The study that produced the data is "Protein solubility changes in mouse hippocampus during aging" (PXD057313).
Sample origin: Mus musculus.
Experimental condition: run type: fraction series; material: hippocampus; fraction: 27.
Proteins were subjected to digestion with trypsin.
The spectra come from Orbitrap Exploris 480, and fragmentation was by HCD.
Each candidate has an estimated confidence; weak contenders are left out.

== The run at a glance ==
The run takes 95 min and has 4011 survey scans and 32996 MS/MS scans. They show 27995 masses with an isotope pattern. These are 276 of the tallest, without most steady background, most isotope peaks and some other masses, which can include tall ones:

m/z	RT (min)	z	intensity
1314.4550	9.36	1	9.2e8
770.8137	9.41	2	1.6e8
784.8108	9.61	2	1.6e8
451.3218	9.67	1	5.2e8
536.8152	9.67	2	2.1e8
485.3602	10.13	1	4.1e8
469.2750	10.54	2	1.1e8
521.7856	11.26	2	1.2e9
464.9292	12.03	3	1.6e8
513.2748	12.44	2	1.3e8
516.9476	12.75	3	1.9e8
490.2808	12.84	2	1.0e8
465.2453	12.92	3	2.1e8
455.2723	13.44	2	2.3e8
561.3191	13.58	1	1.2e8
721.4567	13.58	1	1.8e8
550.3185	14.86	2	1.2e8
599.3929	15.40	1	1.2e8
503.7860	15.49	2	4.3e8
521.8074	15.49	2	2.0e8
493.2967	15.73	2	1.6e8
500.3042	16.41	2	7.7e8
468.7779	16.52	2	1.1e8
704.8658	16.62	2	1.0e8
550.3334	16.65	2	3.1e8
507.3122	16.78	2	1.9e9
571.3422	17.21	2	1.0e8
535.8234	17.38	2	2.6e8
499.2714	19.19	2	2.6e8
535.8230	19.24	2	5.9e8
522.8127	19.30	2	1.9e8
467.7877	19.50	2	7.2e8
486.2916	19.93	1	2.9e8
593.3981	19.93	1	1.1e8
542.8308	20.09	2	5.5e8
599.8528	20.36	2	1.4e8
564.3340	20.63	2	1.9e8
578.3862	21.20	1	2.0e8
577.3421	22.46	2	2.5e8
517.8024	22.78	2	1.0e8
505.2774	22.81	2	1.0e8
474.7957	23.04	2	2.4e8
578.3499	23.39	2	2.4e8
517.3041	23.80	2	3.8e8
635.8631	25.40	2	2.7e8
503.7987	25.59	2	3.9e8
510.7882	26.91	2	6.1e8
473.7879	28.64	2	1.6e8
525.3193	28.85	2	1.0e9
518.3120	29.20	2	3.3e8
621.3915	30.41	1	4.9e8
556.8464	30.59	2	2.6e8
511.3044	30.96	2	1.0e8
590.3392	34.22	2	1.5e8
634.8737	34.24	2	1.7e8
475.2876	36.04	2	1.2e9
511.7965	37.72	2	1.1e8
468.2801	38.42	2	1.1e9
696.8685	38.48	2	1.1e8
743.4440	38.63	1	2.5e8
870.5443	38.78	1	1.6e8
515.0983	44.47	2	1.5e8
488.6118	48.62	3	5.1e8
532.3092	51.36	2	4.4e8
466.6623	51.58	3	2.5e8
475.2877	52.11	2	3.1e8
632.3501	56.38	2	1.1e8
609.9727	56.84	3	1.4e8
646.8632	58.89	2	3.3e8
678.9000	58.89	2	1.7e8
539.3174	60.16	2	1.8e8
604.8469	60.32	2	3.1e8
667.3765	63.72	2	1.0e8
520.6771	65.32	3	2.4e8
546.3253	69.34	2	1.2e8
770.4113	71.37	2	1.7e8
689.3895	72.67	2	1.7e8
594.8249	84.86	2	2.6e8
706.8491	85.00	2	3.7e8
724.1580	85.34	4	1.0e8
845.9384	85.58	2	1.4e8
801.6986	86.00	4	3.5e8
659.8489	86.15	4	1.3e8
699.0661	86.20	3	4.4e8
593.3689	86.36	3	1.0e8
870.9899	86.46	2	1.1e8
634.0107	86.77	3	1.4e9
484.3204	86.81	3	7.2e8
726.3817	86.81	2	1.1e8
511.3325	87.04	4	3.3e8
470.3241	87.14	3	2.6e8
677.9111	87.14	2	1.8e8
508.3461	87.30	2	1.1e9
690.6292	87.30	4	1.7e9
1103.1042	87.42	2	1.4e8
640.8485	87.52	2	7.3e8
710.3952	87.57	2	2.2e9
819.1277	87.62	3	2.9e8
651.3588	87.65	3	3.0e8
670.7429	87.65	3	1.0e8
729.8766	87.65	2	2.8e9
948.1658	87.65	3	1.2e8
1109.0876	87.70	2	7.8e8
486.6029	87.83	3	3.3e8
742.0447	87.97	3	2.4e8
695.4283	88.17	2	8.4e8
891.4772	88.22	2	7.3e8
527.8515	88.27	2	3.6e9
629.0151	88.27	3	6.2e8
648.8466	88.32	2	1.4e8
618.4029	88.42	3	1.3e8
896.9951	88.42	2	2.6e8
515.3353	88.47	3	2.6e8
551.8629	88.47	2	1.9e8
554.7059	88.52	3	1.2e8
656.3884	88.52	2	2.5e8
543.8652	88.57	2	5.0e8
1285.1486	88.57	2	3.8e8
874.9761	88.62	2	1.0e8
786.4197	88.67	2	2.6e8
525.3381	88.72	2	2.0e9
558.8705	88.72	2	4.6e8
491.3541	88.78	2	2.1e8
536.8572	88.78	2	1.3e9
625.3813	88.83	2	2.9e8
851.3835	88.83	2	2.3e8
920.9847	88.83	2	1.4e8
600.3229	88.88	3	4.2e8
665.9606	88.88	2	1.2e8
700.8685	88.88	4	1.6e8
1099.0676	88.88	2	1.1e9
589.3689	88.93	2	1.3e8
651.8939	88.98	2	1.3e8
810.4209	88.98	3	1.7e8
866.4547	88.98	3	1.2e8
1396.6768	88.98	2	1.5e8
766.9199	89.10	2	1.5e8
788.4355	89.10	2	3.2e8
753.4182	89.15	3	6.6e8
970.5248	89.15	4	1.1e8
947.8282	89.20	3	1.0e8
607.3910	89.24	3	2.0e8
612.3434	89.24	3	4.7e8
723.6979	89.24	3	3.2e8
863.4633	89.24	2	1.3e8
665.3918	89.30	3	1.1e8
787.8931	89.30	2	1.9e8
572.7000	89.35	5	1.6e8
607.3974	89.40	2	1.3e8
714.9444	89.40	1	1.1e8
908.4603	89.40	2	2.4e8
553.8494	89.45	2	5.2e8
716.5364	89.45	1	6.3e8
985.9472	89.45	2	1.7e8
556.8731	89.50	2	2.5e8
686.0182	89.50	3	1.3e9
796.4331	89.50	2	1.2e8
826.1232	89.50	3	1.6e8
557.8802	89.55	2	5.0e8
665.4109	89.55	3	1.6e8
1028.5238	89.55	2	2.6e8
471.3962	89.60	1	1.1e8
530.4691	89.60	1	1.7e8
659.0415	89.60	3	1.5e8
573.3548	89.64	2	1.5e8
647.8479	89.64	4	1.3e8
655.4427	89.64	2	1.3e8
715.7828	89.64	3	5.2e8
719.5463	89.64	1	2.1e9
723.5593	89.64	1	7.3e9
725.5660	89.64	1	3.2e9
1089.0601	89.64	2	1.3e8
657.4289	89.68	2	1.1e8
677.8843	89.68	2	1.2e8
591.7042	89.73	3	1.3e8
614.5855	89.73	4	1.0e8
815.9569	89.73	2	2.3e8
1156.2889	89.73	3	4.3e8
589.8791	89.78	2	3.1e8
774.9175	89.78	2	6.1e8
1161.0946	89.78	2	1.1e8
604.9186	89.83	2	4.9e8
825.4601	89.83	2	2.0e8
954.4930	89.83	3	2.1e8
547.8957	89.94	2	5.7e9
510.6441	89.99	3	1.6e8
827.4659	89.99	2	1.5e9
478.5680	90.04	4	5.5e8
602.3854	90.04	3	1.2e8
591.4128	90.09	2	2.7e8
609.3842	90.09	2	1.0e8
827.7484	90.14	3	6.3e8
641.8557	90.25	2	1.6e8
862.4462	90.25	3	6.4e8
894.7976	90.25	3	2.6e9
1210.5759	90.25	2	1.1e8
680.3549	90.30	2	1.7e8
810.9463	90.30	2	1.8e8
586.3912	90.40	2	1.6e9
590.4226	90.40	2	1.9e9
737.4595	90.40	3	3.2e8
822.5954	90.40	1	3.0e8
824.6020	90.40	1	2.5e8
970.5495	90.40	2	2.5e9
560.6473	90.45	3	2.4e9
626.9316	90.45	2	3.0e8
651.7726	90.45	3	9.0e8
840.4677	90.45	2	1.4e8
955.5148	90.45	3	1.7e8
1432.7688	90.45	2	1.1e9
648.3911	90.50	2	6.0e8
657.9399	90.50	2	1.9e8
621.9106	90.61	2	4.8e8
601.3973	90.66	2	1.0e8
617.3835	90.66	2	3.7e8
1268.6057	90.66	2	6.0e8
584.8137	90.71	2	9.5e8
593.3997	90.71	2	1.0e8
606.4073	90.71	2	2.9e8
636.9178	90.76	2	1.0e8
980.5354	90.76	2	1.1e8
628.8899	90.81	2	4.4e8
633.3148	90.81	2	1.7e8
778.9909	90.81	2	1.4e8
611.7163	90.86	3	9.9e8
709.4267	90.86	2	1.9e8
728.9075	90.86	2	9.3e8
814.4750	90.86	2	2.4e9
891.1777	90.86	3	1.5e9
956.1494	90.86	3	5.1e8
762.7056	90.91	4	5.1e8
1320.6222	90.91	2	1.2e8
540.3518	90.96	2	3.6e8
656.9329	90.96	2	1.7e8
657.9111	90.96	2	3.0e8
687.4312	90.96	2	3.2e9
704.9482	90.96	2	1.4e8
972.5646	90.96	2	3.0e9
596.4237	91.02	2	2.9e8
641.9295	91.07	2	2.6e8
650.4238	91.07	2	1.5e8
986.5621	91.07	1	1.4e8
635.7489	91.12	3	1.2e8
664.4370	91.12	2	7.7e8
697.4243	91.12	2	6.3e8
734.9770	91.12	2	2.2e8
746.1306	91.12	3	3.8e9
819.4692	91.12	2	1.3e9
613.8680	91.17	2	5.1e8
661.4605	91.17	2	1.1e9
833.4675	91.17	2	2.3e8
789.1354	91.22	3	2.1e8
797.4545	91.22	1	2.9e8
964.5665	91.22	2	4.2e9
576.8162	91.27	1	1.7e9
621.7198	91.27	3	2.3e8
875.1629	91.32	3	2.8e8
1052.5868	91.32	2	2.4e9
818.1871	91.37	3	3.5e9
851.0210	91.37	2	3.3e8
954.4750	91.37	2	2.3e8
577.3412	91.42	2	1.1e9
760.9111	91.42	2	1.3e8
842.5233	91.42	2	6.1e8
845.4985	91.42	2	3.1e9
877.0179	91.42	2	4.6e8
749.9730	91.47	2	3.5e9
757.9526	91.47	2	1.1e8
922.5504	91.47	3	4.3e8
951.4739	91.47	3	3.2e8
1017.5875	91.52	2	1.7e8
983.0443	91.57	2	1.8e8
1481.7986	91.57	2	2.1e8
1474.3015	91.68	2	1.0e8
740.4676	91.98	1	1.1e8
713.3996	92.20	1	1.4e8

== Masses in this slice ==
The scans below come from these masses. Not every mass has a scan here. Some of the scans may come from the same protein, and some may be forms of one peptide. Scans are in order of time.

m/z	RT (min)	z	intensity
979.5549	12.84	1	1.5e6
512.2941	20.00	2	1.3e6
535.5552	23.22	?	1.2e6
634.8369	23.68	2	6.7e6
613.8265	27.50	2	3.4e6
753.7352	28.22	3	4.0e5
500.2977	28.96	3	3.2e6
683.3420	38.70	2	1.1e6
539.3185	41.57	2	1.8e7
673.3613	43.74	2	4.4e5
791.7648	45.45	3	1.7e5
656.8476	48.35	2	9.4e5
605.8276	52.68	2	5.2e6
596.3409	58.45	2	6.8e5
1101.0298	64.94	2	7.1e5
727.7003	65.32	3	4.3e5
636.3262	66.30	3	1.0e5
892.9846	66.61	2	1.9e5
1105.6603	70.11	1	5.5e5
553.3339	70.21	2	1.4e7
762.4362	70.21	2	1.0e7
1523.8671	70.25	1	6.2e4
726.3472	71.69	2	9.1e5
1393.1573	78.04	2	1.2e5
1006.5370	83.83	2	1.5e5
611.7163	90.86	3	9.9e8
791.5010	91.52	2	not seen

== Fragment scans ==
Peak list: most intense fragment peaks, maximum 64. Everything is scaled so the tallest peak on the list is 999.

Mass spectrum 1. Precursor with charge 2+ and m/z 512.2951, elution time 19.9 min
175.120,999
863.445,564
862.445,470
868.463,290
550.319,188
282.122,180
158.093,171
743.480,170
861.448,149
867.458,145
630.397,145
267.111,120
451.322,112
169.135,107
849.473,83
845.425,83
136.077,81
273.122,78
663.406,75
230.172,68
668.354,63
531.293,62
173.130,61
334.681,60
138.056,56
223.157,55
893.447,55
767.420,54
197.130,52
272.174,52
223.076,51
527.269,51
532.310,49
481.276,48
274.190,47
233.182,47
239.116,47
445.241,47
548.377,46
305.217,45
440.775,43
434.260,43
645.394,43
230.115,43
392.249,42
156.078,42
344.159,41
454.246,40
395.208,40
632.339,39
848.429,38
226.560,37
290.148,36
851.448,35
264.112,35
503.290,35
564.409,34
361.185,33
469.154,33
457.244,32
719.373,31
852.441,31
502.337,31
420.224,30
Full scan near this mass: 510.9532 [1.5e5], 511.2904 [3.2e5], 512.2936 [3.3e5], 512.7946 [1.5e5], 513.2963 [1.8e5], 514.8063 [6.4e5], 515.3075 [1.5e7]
Matches:
1) [TMTpro]-SASLADR: medium
2) [TMTpro]-SASIADR: very low
Leucine and isoleucine cannot be told apart here.
Peak assignments (best match): 175.120 -> y1, 290.148 -> y2, 361.185 -> y3, 632.339 -> y6, 392.249 -> b1, 550.319 -> b3, 663.406 -> b4, 849.473 -> b6, 158.093 -> y1-NH3, 273.122 -> y2-NH3, 344.159 -> y3-NH3, 457.244 -> y4-NH3, 532.310 -> b3-H2O, 645.394 -> b4-H2O, 503.290 -> precursor-H2O²⁺, 305.217 -> cleaved tag

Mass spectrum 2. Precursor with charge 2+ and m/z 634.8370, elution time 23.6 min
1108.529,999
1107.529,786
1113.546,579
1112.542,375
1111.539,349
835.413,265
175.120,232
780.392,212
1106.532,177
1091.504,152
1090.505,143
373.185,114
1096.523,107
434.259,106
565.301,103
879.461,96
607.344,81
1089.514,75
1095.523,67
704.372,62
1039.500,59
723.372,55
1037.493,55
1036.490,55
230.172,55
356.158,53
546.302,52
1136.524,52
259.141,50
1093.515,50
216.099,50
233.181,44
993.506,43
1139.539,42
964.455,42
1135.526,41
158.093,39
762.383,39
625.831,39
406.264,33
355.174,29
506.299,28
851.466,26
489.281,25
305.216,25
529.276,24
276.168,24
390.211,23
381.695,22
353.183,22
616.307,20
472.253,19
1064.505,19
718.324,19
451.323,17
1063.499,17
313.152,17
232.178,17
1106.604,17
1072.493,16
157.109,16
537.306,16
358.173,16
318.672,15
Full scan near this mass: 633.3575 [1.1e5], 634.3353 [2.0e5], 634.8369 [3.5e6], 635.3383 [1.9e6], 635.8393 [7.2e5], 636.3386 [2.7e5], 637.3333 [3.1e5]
Matches:
1) [TMTpro]-EMASGVNTR: high
Peak assignments: 175.120 -> y1, 276.168 -> y2, 390.211 -> y3, 489.281 -> y4, 546.302 -> y5, 704.372 -> y7, 835.413 -> y8, 434.259 -> b1, 565.301 -> b2, 723.372 -> b4, 780.392 -> b5, 879.461 -> b6, 993.506 -> b7, 157.109 -> y1-H2O, 158.093 -> y1-NH3, 259.141 -> y2-NH3, 373.185 -> y3-NH3, 472.253 -> y4-NH3, 529.276 -> y5-NH3, 616.307 -> y6-NH3, 762.383 -> b5-H2O, 406.264 -> a1, 537.306 -> a2, 851.466 -> a6, 625.831 -> precursor-H2O²⁺, 216.099 -> ASG internal, 358.173 -> SGVN internal, 305.216 -> cleaved tag

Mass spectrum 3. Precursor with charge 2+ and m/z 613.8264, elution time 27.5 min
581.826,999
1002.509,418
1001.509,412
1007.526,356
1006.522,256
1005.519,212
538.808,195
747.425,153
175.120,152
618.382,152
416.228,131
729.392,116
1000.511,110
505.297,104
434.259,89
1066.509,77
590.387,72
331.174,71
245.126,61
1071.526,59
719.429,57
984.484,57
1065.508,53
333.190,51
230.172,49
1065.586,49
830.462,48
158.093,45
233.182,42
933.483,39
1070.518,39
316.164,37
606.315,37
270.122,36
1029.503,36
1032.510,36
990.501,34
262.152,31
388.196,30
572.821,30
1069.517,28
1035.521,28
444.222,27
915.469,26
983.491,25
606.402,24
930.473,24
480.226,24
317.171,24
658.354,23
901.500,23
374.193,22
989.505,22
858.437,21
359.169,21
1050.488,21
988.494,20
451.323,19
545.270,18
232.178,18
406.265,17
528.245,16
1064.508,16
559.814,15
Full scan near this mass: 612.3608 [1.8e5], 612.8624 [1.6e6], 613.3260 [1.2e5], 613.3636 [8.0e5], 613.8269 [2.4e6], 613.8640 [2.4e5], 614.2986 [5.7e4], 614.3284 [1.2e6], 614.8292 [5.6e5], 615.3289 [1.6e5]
Matches:
1) [TMTpro]-EAIEM[Oxidation]ASR: fairly high
2) [TMTpro]-EALEM[Oxidation]ASR: very low
Leucine and isoleucine cannot be told apart here.
Peak assignments (best match): 175.120 -> y1, 262.152 -> y2, 333.190 -> y3, 480.226 -> y4, 434.259 -> b1, 505.297 -> b2, 618.382 -> b3, 747.425 -> b4, 158.093 -> y1-NH3, 245.126 -> y2-NH3, 316.164 -> y3-NH3, 416.228 -> y4-CH4SO, 545.270 -> y5-CH4SO, 658.354 -> y6-CH4SO, 729.392 -> y7-CH4SO, 388.196 -> y7-H2O²⁺, 830.462 -> b5-CH4SO, 901.500 -> b6-CH4SO, 406.265 -> a1, 590.387 -> a3, 719.429 -> a4, 581.826 -> precursor-CH4SO²⁺

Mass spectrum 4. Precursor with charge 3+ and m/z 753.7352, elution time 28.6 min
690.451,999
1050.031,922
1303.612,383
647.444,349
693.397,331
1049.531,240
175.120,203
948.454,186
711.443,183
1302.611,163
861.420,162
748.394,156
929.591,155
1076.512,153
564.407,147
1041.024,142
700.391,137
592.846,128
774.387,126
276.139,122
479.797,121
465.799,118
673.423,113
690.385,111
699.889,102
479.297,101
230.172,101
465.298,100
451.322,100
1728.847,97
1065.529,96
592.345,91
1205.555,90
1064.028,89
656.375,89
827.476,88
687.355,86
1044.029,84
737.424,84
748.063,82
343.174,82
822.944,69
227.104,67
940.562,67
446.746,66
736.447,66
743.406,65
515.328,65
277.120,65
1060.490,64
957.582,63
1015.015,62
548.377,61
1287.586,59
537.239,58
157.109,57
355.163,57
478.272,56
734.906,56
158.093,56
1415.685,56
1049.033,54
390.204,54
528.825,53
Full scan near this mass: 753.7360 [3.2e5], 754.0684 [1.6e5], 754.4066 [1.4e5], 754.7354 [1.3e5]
Matches:
1) [TMTpro]-ARPSQLPEQSSSAQQNAR: high
Peak assignments: 175.120 -> y1, 687.355 -> y6, 774.387 -> y7, 861.420 -> y8, 948.454 -> y9, 1076.512 -> y10, 1205.555 -> y11, 1302.611 -> y12, 1415.685 -> y13, 957.582 -> b6, 479.297 -> b6²⁺, 592.345 -> b8²⁺, 656.375 -> b9²⁺, 699.889 -> b10²⁺, 743.406 -> b11²⁺, 157.109 -> y1-H2O, 158.093 -> y1-NH3, 343.174 -> y3-NH3, 515.328 -> b2-NH3, 827.476 -> b5-NH3, 940.562 -> b6-NH3, 929.591 -> a6, 748.063 -> precursor-NH3³⁺, 355.163 -> PEQ internal, 479.797 -> b6²⁺ iso1, 592.846 -> b8²⁺ iso1, 700.391 -> b10²⁺ iso1, 748.394 -> precursor-NH3³⁺ iso1

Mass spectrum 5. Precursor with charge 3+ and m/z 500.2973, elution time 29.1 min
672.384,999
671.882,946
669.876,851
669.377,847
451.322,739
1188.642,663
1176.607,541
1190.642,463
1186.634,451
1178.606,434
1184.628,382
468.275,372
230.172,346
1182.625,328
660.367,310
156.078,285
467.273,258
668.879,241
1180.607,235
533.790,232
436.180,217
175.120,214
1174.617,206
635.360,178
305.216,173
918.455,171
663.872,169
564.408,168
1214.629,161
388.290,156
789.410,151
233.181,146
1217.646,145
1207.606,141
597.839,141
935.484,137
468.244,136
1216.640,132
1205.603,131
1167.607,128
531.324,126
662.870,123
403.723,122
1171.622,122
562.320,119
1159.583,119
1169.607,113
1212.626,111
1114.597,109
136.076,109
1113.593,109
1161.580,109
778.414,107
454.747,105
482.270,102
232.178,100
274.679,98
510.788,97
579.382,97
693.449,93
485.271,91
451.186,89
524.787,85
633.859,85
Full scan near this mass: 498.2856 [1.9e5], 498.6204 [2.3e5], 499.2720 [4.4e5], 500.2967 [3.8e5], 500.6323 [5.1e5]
Matches:
1) [TMTpro]-SREEELK[TMTpro]: fairly high
Peak assignments: 451.322 -> y1, 564.408 -> y2, 693.449 -> y3, 274.679 -> b2²⁺, 403.723 -> b4²⁺, 935.484 -> b5, 468.244 -> b5²⁺, 524.787 -> b6²⁺, 531.324 -> b2-NH3, 660.367 -> b3-NH3, 789.410 -> b4-NH3, 918.455 -> b5-NH3, 305.216 -> cleaved tag

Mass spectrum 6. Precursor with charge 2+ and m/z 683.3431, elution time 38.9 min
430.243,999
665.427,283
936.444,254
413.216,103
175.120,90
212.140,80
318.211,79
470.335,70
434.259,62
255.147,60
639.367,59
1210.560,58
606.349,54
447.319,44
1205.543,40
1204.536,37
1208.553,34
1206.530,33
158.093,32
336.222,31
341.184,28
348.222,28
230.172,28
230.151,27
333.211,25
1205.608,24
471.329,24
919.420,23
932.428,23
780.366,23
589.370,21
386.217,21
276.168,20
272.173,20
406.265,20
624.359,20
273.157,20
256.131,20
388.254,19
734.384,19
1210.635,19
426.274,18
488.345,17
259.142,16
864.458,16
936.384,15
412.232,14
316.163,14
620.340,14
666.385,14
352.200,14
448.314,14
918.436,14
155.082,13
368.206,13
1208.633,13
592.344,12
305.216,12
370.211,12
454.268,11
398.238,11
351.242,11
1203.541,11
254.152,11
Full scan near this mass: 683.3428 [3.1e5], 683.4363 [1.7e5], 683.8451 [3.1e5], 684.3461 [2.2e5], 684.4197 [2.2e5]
Matches:
1) [TMTpro]-EWNSDPGTR: high
Peak assignments: 175.120 -> y1, 276.168 -> y2, 430.243 -> y4, 932.428 -> y8, 434.259 -> b1, 620.340 -> b2, 734.384 -> b3, 936.444 -> b5, 158.093 -> y1-NH3, 259.142 -> y2-NH3, 316.163 -> y3-NH3, 412.232 -> y4-H2O, 413.216 -> y4-NH3, 918.436 -> b5-H2O, 919.420 -> b5-NH3, 406.265 -> a1, 592.344 -> a2, 155.082 -> PG internal, 256.131 -> PGT internal, 305.216 -> cleaved tag

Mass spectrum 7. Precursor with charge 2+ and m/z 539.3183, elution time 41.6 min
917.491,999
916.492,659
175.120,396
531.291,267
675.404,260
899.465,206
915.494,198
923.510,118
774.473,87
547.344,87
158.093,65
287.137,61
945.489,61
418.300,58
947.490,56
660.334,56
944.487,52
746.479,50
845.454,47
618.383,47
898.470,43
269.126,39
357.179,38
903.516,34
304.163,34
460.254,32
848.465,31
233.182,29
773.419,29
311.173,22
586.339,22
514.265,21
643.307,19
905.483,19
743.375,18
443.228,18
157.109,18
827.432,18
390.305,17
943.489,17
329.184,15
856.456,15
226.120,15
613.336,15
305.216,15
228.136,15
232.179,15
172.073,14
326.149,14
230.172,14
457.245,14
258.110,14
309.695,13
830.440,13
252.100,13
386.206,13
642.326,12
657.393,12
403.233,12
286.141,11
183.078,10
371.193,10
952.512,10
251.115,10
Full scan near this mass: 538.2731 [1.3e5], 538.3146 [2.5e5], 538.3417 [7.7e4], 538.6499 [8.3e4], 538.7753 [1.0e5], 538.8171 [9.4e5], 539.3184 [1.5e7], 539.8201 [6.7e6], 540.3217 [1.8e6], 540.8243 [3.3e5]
Matches:
1) [TMTpro]-LEAGVER: high
Peak assignments: 175.120 -> y1, 304.163 -> y2, 403.233 -> y3, 460.254 -> y4, 531.291 -> y5, 660.334 -> y6, 418.300 -> b1, 547.344 -> b2, 618.383 -> b3, 675.404 -> b4, 774.473 -> b5, 903.516 -> b6, 157.109 -> y1-H2O, 158.093 -> y1-NH3, 287.137 -> y2-NH3, 386.206 -> y3-NH3, 443.228 -> y4-NH3, 514.265 -> y5-NH3, 642.326 -> y6-H2O, 643.307 -> y6-NH3, 657.393 -> b4-H2O, 390.305 -> a1, 746.479 -> a5, 228.136 -> AGV internal, 258.110 -> EAG internal, 286.141 -> GVE internal, 357.179 -> EAGV internal, 305.216 -> cleaved tag

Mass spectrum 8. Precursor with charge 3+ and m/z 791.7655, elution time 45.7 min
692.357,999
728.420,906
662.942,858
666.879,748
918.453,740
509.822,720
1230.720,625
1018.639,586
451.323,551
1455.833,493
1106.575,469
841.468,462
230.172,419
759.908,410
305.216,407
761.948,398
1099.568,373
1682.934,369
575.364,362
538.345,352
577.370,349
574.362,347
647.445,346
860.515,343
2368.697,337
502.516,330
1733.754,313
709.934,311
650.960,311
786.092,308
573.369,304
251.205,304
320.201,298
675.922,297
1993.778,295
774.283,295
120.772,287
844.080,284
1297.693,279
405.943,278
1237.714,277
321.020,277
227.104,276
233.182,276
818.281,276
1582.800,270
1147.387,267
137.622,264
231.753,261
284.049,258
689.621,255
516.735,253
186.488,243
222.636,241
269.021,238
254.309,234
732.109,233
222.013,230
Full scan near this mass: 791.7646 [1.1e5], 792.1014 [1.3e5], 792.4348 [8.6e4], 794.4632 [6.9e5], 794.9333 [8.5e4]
Matches:
1) [TMTpro]-NSGEPEPQPDSQRPVK[TMTpro]: fairly high
Peak assignments: 451.323 -> y1, 647.445 -> y3, 1018.639 -> y6, 509.822 -> y6²⁺, 1230.720 -> y8, 1455.833 -> y10, 728.420 -> y10²⁺, 841.468 -> y12²⁺, 692.357 -> b4, 918.453 -> b6, 786.092 -> precursor-NH3³⁺, 305.216 -> cleaved tag

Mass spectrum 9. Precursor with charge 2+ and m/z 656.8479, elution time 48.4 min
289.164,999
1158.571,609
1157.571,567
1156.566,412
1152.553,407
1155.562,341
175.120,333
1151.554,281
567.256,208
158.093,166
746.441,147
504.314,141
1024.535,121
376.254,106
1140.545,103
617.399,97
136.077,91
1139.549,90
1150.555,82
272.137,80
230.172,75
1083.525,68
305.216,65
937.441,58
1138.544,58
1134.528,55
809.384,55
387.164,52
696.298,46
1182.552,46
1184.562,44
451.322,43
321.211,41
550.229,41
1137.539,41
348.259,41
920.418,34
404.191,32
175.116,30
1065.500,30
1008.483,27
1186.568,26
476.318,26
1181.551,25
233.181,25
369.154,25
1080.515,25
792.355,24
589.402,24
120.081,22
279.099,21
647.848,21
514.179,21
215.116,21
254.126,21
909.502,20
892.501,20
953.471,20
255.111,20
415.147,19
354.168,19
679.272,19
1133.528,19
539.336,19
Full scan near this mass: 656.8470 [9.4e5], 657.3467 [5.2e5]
Matches:
1) [TMTpro]-AQLEYDGGR: high
Peak assignments: 175.120 -> y1, 289.164 -> y3, 404.191 -> y4, 567.256 -> y5, 696.298 -> y6, 809.384 -> y7, 937.441 -> y8, 376.254 -> b1, 504.314 -> b2, 617.399 -> b3, 746.441 -> b4, 909.502 -> b5, 1024.535 -> b6, 158.093 -> y1-NH3, 215.116 -> y2-NH3, 272.137 -> y3-NH3, 387.164 -> y4-NH3, 550.229 -> y5-NH3, 679.272 -> y6-NH3, 792.355 -> y7-NH3, 920.418 -> y8-NH3, 348.259 -> a1, 476.318 -> a2, 589.402 -> a3, 647.848 -> precursor-H2O²⁺, 279.099 -> YD internal, 136.077 -> Imm-Y, 305.216 -> cleaved tag

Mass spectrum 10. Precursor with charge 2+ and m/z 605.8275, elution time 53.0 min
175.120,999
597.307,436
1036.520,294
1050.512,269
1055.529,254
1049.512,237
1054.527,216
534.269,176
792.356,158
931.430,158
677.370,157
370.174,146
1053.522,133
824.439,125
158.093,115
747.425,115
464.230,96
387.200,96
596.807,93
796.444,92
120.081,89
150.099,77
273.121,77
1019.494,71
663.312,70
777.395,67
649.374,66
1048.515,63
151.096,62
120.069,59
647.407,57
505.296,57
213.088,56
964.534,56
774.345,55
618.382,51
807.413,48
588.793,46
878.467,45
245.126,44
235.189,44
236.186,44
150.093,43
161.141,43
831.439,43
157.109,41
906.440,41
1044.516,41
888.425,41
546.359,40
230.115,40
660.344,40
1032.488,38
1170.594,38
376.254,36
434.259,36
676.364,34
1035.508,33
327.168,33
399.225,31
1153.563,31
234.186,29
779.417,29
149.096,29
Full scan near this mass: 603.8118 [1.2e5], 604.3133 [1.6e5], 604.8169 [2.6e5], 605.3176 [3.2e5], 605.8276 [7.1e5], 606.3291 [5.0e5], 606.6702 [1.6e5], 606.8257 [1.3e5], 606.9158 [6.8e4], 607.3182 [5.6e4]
Relative to scan 3, this peptide measures about 16.00 Da lighter. Shared peaks include scan 3's b1, b2, b3, b4 and y1. Moved by the same mass: scan 3's y4 to 464.230.
Matches:
1) [TMTpro]-EAIEMASR: fairly high
2) [TMTpro]-EALEMASR: very low
Leucine and isoleucine cannot be told apart here.
Peak assignments (best match): 175.120 -> y1, 464.230 -> y4, 777.395 -> y7, 434.259 -> b1, 505.296 -> b2, 618.382 -> b3, 747.425 -> b4, 878.467 -> b5, 157.109 -> y1-H2O, 158.093 -> y1-NH3, 245.126 -> y2-NH3

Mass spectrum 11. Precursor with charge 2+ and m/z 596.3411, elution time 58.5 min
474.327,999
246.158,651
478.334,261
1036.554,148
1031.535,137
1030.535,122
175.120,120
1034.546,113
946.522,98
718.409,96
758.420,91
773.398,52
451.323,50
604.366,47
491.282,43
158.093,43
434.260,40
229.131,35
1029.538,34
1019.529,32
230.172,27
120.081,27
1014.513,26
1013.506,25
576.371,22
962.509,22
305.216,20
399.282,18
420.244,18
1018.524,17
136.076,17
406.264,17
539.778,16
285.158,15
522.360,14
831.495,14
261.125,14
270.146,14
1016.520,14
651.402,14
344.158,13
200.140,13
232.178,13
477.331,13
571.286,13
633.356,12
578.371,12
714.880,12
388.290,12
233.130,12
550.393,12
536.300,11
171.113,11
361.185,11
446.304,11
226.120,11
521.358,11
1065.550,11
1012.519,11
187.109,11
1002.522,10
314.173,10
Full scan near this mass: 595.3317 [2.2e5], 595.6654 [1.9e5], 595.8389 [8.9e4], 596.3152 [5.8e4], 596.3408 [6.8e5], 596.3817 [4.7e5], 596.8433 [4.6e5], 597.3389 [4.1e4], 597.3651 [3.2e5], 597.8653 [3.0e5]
Matches:
1) [TMTpro]-EGINIDAR: high
Peak assignments: 175.120 -> y1, 246.158 -> y2, 361.185 -> y3, 758.420 -> y7, 434.260 -> b1, 491.282 -> b2, 604.366 -> b3, 718.409 -> b4, 831.495 -> b5, 946.522 -> b6, 158.093 -> y1-NH3, 229.131 -> y2-NH3, 344.158 -> y3-NH3, 571.286 -> y5-NH3, 406.264 -> a1, 576.371 -> a3, 285.158 -> GIN internal, 305.216 -> cleaved tag

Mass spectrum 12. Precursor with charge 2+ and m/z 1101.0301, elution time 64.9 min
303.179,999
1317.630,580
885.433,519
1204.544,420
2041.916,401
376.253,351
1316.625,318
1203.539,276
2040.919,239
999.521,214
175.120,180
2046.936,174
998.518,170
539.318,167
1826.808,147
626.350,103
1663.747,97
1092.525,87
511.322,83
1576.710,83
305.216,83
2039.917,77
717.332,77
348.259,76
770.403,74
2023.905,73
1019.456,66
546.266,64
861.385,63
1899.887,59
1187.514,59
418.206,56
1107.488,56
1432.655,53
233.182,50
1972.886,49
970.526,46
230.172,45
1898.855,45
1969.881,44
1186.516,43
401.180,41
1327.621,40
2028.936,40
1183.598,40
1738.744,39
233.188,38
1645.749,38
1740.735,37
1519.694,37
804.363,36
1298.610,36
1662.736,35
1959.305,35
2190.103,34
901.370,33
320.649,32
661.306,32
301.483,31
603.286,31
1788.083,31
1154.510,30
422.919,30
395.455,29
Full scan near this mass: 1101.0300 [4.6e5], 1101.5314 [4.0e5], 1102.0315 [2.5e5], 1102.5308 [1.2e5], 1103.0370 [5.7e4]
Matches:
1) [TMTpro]-AYSGSDLPSGTGSGGGGADGAR: high
Peak assignments: 175.120 -> y1, 303.179 -> y3, 418.206 -> y4, 546.266 -> y6, 603.286 -> y7, 717.332 -> y9, 804.363 -> y10, 861.385 -> y11, 1019.456 -> y13, 1203.539 -> y15, 1316.625 -> y16, 1662.736 -> y20, 376.253 -> b1, 539.318 -> b2, 626.350 -> b3, 770.403 -> b5, 885.433 -> b6, 998.518 -> b7, 401.180 -> y4-NH3, 1186.516 -> y15-NH3, 1298.610 -> y16-H2O, 348.259 -> a1, 511.322 -> a2, 970.526 -> a7, 1092.525 -> precursor-NH3²⁺, 305.216 -> cleaved tag, 999.521 -> b7 iso1, 1187.514 -> y15-NH3 iso1

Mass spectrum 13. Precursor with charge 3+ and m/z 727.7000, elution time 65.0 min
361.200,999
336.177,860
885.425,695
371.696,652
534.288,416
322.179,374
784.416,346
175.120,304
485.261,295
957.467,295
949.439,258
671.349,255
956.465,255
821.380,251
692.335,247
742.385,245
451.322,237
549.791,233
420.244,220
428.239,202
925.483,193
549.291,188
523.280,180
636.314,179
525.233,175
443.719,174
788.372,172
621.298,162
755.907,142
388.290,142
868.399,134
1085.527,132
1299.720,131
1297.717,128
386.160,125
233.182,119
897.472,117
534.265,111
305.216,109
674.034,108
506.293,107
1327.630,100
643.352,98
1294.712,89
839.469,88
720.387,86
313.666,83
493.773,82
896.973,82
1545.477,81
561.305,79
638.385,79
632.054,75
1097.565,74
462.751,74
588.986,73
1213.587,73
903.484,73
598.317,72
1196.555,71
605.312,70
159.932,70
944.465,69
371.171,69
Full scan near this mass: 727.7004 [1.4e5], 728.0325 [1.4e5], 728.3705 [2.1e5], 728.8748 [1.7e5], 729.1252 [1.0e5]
Matches:
1) [TMTpro]-DNHALNQQAPPNTDWR: high
Peak assignments: 175.120 -> y1, 361.200 -> y2, 788.372 -> y6, 885.425 -> y7, 956.465 -> y8, 420.244 -> b1, 534.288 -> b2, 671.349 -> b3, 336.177 -> b3²⁺, 742.385 -> b4, 371.696 -> b4²⁺, 428.239 -> b5²⁺, 485.261 -> b6²⁺, 1097.565 -> b7, 549.291 -> b7²⁺, 868.399 -> y7-NH3, 506.293 -> a2, 643.352 -> a3, 371.171 -> NQQ internal, 525.233 -> PPNTD internal, 305.216 -> cleaved tag, 549.791 -> b7²⁺ iso1, 957.467 -> y8 iso1

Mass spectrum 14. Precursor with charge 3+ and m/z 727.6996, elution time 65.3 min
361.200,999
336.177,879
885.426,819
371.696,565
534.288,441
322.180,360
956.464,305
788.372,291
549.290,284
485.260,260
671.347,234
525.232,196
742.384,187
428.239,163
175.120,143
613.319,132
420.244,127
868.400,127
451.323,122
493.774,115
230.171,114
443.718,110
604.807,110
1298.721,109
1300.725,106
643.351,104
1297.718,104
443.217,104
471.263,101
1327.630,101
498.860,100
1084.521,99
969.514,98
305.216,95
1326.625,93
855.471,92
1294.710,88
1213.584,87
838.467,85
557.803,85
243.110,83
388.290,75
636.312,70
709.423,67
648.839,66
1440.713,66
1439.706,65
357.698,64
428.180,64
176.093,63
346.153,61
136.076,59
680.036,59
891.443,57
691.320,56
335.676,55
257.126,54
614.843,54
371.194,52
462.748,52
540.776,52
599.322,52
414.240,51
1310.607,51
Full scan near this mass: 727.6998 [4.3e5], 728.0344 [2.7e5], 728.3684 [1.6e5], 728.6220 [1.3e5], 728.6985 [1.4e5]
Same precursor as scan 13 and at about the same time. The peaks in common include scan 13's b5²⁺, b6²⁺, b7²⁺, y1, y2, y6, y7 and y8.
Matches:
1) [TMTpro]-DNHALNQQAPPNTDWR: high
Peak assignments: 175.120 -> y1, 361.200 -> y2, 691.320 -> y5, 788.372 -> y6, 885.426 -> y7, 443.217 -> y7²⁺, 956.464 -> y8, 1084.521 -> y9, 1326.625 -> y11, 1439.706 -> y12, 420.244 -> b1, 534.288 -> b2, 671.347 -> b3, 336.177 -> b3²⁺, 742.384 -> b4, 371.696 -> b4²⁺, 855.471 -> b5, 428.239 -> b5²⁺, 969.514 -> b6, 485.260 -> b6²⁺, 549.290 -> b7²⁺, 613.319 -> b8²⁺, 648.839 -> b9²⁺, 868.400 -> y7-NH3, 540.776 -> b7-NH3²⁺, 604.807 -> b8-NH3²⁺, 643.351 -> a3, 243.110 -> NQ internal, 257.126 -> QQ internal, 428.180 -> PNTD internal, 525.232 -> PPNTD internal, 305.216 -> cleaved tag, 443.718 -> y7²⁺ iso1, 1327.630 -> y11 iso1, 1440.713 -> y12 iso1

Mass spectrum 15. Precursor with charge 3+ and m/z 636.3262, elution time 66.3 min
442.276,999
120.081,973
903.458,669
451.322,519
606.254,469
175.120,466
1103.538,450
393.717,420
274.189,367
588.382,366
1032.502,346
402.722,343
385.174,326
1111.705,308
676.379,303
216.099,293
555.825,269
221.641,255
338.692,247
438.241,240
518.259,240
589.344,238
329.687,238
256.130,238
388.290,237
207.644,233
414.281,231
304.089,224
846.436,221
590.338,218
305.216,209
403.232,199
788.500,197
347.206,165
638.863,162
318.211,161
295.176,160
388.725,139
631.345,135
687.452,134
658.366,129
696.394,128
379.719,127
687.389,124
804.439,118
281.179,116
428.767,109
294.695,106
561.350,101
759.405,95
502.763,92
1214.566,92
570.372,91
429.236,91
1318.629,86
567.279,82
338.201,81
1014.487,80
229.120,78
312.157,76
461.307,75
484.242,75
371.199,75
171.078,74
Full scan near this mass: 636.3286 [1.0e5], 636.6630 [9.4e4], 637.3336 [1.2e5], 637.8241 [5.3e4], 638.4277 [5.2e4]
Matches:
1) [TMTpro]-HFSQAEGSQLDEVR: high
Peak assignments: 175.120 -> y1, 274.189 -> y2, 403.232 -> y3, 518.259 -> y4, 631.345 -> y5, 759.405 -> y6, 846.436 -> y7, 903.458 -> y8, 1032.502 -> y9, 1103.538 -> y10, 1318.629 -> y12, 442.276 -> b1, 221.641 -> b1²⁺, 589.344 -> b2, 295.176 -> b2²⁺, 676.379 -> b3, 338.692 -> b3²⁺, 804.439 -> b4, 402.722 -> b4²⁺, 438.241 -> b5²⁺, 502.763 -> b6²⁺, 371.199 -> y6-H2O²⁺, 1014.487 -> y9-H2O, 1214.566 -> y11-NH3, 658.366 -> b3-H2O, 329.687 -> b3-H2O²⁺, 393.717 -> b4-H2O²⁺, 429.236 -> b5-H2O²⁺, 414.281 -> a1, 561.350 -> a2, 216.099 -> SQ internal, 229.120 -> LD internal, 120.081 -> Imm-F, 305.216 -> cleaved tag

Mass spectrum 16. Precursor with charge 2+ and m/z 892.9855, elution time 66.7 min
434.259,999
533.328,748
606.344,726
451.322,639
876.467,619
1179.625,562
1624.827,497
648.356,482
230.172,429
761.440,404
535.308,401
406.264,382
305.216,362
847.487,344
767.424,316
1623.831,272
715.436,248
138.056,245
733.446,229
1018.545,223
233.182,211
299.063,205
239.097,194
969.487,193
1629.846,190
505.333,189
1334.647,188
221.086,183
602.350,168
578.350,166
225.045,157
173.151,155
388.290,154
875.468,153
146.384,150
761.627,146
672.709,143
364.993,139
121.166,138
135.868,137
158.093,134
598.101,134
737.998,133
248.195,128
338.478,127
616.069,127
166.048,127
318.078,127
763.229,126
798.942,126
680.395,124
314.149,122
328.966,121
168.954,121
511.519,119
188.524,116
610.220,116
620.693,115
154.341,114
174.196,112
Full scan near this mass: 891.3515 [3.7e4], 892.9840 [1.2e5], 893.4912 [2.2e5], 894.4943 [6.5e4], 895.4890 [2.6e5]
Matches:
1) [TMTpro]-TEAPLSDSNDK[TMTpro]: high
Peak assignments: 451.322 -> y1, 680.395 -> y3, 767.424 -> y4, 969.487 -> y6, 1179.625 -> y8, 406.264 -> b1, 535.308 -> b2, 606.344 -> b3, 1018.545 -> b7, 1334.647 -> b10, 578.350 -> a3, 305.216 -> cleaved tag

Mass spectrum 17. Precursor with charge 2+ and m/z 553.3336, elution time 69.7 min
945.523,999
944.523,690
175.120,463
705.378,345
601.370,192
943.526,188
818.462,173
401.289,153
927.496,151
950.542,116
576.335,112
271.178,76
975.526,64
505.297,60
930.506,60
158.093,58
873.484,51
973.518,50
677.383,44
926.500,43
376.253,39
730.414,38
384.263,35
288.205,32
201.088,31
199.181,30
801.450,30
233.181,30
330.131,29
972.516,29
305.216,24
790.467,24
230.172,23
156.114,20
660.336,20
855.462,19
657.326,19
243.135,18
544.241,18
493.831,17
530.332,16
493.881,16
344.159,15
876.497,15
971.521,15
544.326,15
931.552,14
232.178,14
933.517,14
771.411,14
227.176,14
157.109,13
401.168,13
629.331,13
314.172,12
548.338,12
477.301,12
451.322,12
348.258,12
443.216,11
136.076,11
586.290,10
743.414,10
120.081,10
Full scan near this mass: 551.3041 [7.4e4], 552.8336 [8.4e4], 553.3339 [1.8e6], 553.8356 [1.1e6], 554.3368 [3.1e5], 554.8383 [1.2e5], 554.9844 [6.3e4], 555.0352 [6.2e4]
Matches:
1) [TMTpro]-AEAELLR: high
Peak assignments: 175.120 -> y1, 288.205 -> y2, 401.289 -> y3, 530.332 -> y4, 601.370 -> y5, 730.414 -> y6, 376.253 -> b1, 505.297 -> b2, 576.335 -> b3, 705.378 -> b4, 818.462 -> b5, 931.552 -> b6, 157.109 -> y1-H2O, 158.093 -> y1-NH3, 271.178 -> y2-NH3, 384.263 -> y3-NH3, 348.258 -> a1, 477.301 -> a2, 548.338 -> a3, 677.383 -> a4, 790.467 -> a5, 544.326 -> precursor-H2O²⁺, 314.172 -> AEL internal, 330.131 -> EAE internal, 443.216 -> EAEL internal, 305.216 -> cleaved tag

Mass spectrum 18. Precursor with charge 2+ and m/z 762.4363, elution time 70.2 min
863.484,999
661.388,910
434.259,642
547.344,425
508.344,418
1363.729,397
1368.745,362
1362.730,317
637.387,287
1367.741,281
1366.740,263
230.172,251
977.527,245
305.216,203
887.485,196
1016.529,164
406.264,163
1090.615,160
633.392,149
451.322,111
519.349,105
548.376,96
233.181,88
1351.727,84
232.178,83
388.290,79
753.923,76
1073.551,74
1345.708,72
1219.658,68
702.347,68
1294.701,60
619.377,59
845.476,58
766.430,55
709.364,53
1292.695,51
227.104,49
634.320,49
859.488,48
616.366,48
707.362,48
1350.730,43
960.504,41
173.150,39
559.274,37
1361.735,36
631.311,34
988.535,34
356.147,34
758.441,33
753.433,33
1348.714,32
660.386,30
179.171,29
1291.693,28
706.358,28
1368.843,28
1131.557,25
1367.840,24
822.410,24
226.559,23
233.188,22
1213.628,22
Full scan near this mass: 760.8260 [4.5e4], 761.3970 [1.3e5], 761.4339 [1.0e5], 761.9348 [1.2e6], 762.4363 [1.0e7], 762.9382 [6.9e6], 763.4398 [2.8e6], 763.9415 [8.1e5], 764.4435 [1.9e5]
Matches:
1) [TMTpro]-ELNPEEGK[TMTpro]: high
Peak assignments: 451.322 -> y1, 508.344 -> y2, 637.387 -> y3, 766.430 -> y4, 863.484 -> y5, 977.527 -> y6, 1090.615 -> y7, 434.259 -> b1, 547.344 -> b2, 661.388 -> b3, 758.441 -> b4, 887.485 -> b5, 1016.529 -> b6, 1073.551 -> b7, 619.377 -> y3-H2O, 845.476 -> y5-H2O, 960.504 -> y6-NH3, 406.264 -> a1, 519.349 -> a2, 633.392 -> a3, 859.488 -> a5, 988.535 -> a6, 753.433 -> precursor-H2O²⁺, 753.923 -> precursor-NH3²⁺, 227.104 -> PE internal, 356.147 -> PEE internal, 305.216 -> cleaved tag

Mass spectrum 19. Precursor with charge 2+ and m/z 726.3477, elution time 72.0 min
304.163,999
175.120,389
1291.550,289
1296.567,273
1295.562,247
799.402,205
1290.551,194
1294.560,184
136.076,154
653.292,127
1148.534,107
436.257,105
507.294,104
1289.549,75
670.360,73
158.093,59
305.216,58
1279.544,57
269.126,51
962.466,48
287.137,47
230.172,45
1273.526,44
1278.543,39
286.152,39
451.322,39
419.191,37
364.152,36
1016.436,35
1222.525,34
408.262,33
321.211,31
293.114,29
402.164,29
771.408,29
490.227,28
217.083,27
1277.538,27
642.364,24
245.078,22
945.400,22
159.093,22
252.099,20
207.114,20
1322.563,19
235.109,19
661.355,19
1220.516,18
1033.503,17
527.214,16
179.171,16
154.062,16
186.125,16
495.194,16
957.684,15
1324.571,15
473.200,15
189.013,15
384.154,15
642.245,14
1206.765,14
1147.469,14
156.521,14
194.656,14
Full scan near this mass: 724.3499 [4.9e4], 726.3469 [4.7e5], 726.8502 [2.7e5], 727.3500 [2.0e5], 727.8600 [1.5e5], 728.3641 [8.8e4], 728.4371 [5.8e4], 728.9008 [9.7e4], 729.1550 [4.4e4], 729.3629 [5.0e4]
Matches:
1) [TMTpro]-MAYEYADER: high
Peak assignments: 175.120 -> y1, 304.163 -> y2, 419.191 -> y3, 490.227 -> y4, 653.292 -> y5, 945.400 -> y7, 473.200 -> y7²⁺, 1016.436 -> y8, 436.257 -> b1, 507.294 -> b2, 670.360 -> b3, 799.402 -> b4, 962.466 -> b5, 1033.503 -> b6, 1148.534 -> b7, 158.093 -> y1-NH3, 286.152 -> y2-H2O, 287.137 -> y2-NH3, 402.164 -> y3-NH3, 408.262 -> a1, 642.364 -> a3, 771.408 -> a4, 207.114 -> AY-CO internal, 217.083 -> DE-CO internal, 235.109 -> AY internal, 245.078 -> DE internal, 293.114 -> YE internal, 364.152 -> AYE internal, 527.214 -> AYEY internal, 136.076 -> Imm-Y, 305.216 -> cleaved tag

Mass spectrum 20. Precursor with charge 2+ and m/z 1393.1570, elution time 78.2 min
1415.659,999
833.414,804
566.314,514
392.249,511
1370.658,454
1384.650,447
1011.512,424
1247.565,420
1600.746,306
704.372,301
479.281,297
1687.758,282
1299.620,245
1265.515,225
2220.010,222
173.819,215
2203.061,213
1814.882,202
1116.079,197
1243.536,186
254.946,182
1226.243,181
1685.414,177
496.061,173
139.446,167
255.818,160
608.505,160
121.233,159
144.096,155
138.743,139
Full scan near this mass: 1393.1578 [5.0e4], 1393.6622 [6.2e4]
Matches:
1) [TMTpro]-SSSPSFNSSGGAPAGGGQDEGGSASLGR: fairly high
Peak assignments: 704.372 -> y8, 833.414 -> y9, 1247.565 -> y14, 1415.659 -> y16, 1600.746 -> y19, 1687.758 -> y20, 2220.010 -> y25, 392.249 -> b1, 479.281 -> b2, 566.314 -> b3, 1011.512 -> b7, 1299.620 -> b11, 1370.658 -> b12, 1384.650 -> precursor-NH3²⁺

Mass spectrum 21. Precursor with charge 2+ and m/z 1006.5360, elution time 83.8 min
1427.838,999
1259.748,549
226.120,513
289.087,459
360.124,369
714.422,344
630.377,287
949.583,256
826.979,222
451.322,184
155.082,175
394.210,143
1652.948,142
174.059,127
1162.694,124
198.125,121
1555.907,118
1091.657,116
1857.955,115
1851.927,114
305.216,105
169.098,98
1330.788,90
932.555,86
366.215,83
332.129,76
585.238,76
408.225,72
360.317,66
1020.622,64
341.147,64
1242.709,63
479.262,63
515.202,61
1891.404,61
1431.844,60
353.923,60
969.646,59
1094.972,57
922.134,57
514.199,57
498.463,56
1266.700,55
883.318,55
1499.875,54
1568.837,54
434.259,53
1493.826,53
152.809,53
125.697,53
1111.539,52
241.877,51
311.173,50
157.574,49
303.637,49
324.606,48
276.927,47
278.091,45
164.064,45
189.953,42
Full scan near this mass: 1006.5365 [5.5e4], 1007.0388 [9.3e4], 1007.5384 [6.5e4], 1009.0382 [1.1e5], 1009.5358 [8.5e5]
Matches:
1) [Acetyl]-MDAPGAPAPAAAPSSARK[TMTpro]: high
Peak assignments: 451.322 -> y1, 949.583 -> y6, 1020.622 -> y7, 1091.657 -> y8, 1162.694 -> y9, 1259.748 -> y10, 630.377 -> y10²⁺, 1330.788 -> y11, 1427.838 -> y12, 714.422 -> y12²⁺, 1555.907 -> y14, 1652.948 -> y15, 826.979 -> y15²⁺, 174.059 -> b1, 289.087 -> b2, 360.124 -> b3, 514.199 -> b5, 585.238 -> b6, 932.555 -> y6-NH3, 332.129 -> a3, 155.082 -> PG internal, 169.098 -> AP internal, 226.120 -> APG internal, 311.173 -> APAA internal, 341.147 -> DAPG internal, 394.210 -> PGAPA internal, 408.225 -> PAPAA internal, 479.262 -> PAPAAA internal, 305.216 -> cleaved tag

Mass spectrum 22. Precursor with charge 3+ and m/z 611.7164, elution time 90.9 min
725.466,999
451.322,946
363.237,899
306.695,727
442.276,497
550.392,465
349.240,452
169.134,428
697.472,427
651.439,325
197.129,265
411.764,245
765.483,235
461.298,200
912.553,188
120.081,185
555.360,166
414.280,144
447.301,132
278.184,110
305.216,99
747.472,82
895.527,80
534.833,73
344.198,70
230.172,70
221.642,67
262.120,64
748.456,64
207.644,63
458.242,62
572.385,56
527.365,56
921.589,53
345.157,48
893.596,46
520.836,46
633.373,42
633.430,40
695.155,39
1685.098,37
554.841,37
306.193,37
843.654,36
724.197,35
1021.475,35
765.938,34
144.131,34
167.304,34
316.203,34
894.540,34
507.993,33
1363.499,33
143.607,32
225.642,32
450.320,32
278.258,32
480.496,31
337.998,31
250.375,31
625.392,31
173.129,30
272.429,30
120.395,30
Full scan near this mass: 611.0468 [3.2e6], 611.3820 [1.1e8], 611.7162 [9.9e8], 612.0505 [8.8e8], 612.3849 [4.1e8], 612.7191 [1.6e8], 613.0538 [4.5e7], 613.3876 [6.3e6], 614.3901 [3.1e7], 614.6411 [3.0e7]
Matches:
1) [TMTpro]-HLGLPVFNTVK[TMTpro]: high
Peak assignments: 451.322 -> y1, 550.392 -> y2, 651.439 -> y3, 765.483 -> y4, 912.553 -> y5, 554.841 -> y7²⁺, 442.276 -> b1, 221.642 -> b1²⁺, 555.360 -> b2, 278.184 -> b2²⁺, 306.695 -> b3²⁺, 725.466 -> b4, 363.237 -> b4²⁺, 411.764 -> b5²⁺, 921.589 -> b6, 461.298 -> b6²⁺, 534.833 -> b7²⁺, 633.430 -> y3-H2O, 747.472 -> y4-H2O, 748.456 -> y4-NH3, 894.540 -> y5-H2O, 895.527 -> y5-NH3, 633.373 -> b9-H2O²⁺, 414.280 -> a1, 527.365 -> a2, 697.472 -> a4, 893.596 -> a6, 169.134 -> PV-CO internal, 197.129 -> PV internal, 262.120 -> FN internal, 344.198 -> PVF internal, 458.242 -> PVFN internal, 120.081 -> Imm-F, 305.216 -> cleaved tag

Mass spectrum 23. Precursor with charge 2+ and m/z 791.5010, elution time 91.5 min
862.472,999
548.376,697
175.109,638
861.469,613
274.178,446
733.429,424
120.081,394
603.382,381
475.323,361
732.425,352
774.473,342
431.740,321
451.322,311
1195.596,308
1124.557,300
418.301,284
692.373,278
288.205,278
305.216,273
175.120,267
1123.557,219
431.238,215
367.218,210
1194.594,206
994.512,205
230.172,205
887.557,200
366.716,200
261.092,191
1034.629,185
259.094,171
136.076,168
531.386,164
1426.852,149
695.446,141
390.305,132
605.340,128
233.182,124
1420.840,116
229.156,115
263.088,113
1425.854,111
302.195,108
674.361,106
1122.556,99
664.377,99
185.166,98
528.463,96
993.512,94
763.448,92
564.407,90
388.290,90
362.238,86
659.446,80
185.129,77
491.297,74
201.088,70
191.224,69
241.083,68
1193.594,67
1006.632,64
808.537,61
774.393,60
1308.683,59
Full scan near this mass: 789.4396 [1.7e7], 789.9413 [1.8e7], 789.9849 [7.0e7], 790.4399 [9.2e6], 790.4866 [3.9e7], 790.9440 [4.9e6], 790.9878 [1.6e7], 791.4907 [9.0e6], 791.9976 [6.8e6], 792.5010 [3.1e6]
Matches:
1) [TMTpro]-LLQDLFPK[TMTpro]: high
Peak assignments: 451.322 -> y1, 548.376 -> y2, 695.446 -> y3, 808.537 -> y4, 418.301 -> b1, 531.386 -> b2, 659.446 -> b3, 774.473 -> b4, 887.557 -> b5, 1034.629 -> b6, 390.305 -> a1, 1006.632 -> a6, 120.081 -> Imm-F, 305.216 -> cleaved tag

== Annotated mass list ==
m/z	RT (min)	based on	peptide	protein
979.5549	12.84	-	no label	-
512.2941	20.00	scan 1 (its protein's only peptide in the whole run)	[TMTpro]-SASLADR (I or L uncertain)	Evi5 (rests on one peptide)
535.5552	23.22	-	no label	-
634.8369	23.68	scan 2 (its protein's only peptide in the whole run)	[TMTpro]-EMASGVNTR	Atp6v0a1 (rests on one peptide)
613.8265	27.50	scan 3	[TMTpro]-EAIEM[Oxidation]ASR	Macf1 (or a close relative)
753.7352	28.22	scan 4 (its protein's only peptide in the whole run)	[TMTpro]-ARPSQLPEQSSSAQQNAR	Kif2a (rests on one peptide)
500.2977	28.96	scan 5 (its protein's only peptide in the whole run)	[TMTpro]-SREEELK[TMTpro]	Mms19 (rests on one peptide)
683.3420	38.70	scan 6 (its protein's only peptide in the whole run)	[TMTpro]-EWNSDPGTR	Inpp5b (rests on one peptide)
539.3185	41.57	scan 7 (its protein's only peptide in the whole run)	[TMTpro]-LEAGVER	Khdc3 (or a close relative) (rests on one peptide)
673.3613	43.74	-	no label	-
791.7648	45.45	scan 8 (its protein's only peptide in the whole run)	[TMTpro]-NSGEPEPQPDSQRPVK[TMTpro]	Phf3 (rests on one peptide)
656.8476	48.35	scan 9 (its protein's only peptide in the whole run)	[TMTpro]-AQLEYDGGR	Fgd4 (rests on one peptide)
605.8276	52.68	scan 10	[TMTpro]-EAIEMASR	Macf1 (or a close relative)
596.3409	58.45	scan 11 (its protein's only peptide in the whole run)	[TMTpro]-EGINIDAR	Rnasel (rests on one peptide)
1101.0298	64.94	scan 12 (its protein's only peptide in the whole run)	[TMTpro]-AYSGSDLPSGTGSGGGGADGAR	Znrf2 (rests on one peptide)
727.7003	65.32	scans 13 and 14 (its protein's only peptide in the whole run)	[TMTpro]-DNHALNQQAPPNTDWR	Pcdhga12 (rests on one peptide)
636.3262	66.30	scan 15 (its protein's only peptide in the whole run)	[TMTpro]-HFSQAEGSQLDEVR	Maea (rests on one peptide)
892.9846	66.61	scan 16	[TMTpro]-TEAPLSDSNDK[TMTpro]	Pdzd2
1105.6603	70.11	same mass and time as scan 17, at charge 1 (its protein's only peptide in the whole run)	[TMTpro]-AEAELLR	Homer3 (rests on one peptide)
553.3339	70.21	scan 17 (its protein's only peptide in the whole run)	[TMTpro]-AEAELLR	Homer3 (rests on one peptide)
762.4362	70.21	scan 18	[TMTpro]-ELNPEEGK[TMTpro]	Macf1
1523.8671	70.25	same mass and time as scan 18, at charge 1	[TMTpro]-ELNPEEGK[TMTpro]	Macf1
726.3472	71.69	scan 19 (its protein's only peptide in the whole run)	[TMTpro]-MAYEYADER	Mrps14 (rests on one peptide)
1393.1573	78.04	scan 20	[TMTpro]-SSSPSFNSSGGAPAGGGQDEGGSASLGR	Pdzd2
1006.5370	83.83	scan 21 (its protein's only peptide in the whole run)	[Acetyl]-MDAPGAPAPAAAPSSARK[TMTpro]	Rhof (rests on one peptide)
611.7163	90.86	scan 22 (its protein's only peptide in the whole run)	[TMTpro]-HLGLPVFNTVK[TMTpro]	Suclg1 (rests on one peptide)
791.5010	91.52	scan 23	[TMTpro]-LLQDLFPK[TMTpro]	Pde2a

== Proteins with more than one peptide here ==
- Scans 3, 10 and 18: 2 peptides of Microtubule-actin cross-linking factor 1, isoforms 1/2/3/4 (Macf1, Q9QXZ0). These scans cover residues 928-935 and 5808-5815 of its 7354 residues. 1 of the peptides could also come from a close relative.
- Scans 16 and 20: 2 peptides of PDZ domain-containing protein 2 (Pdzd2, E9Q1M1). These scans cover residues 297-307 and 692-719 of its 2796 residues.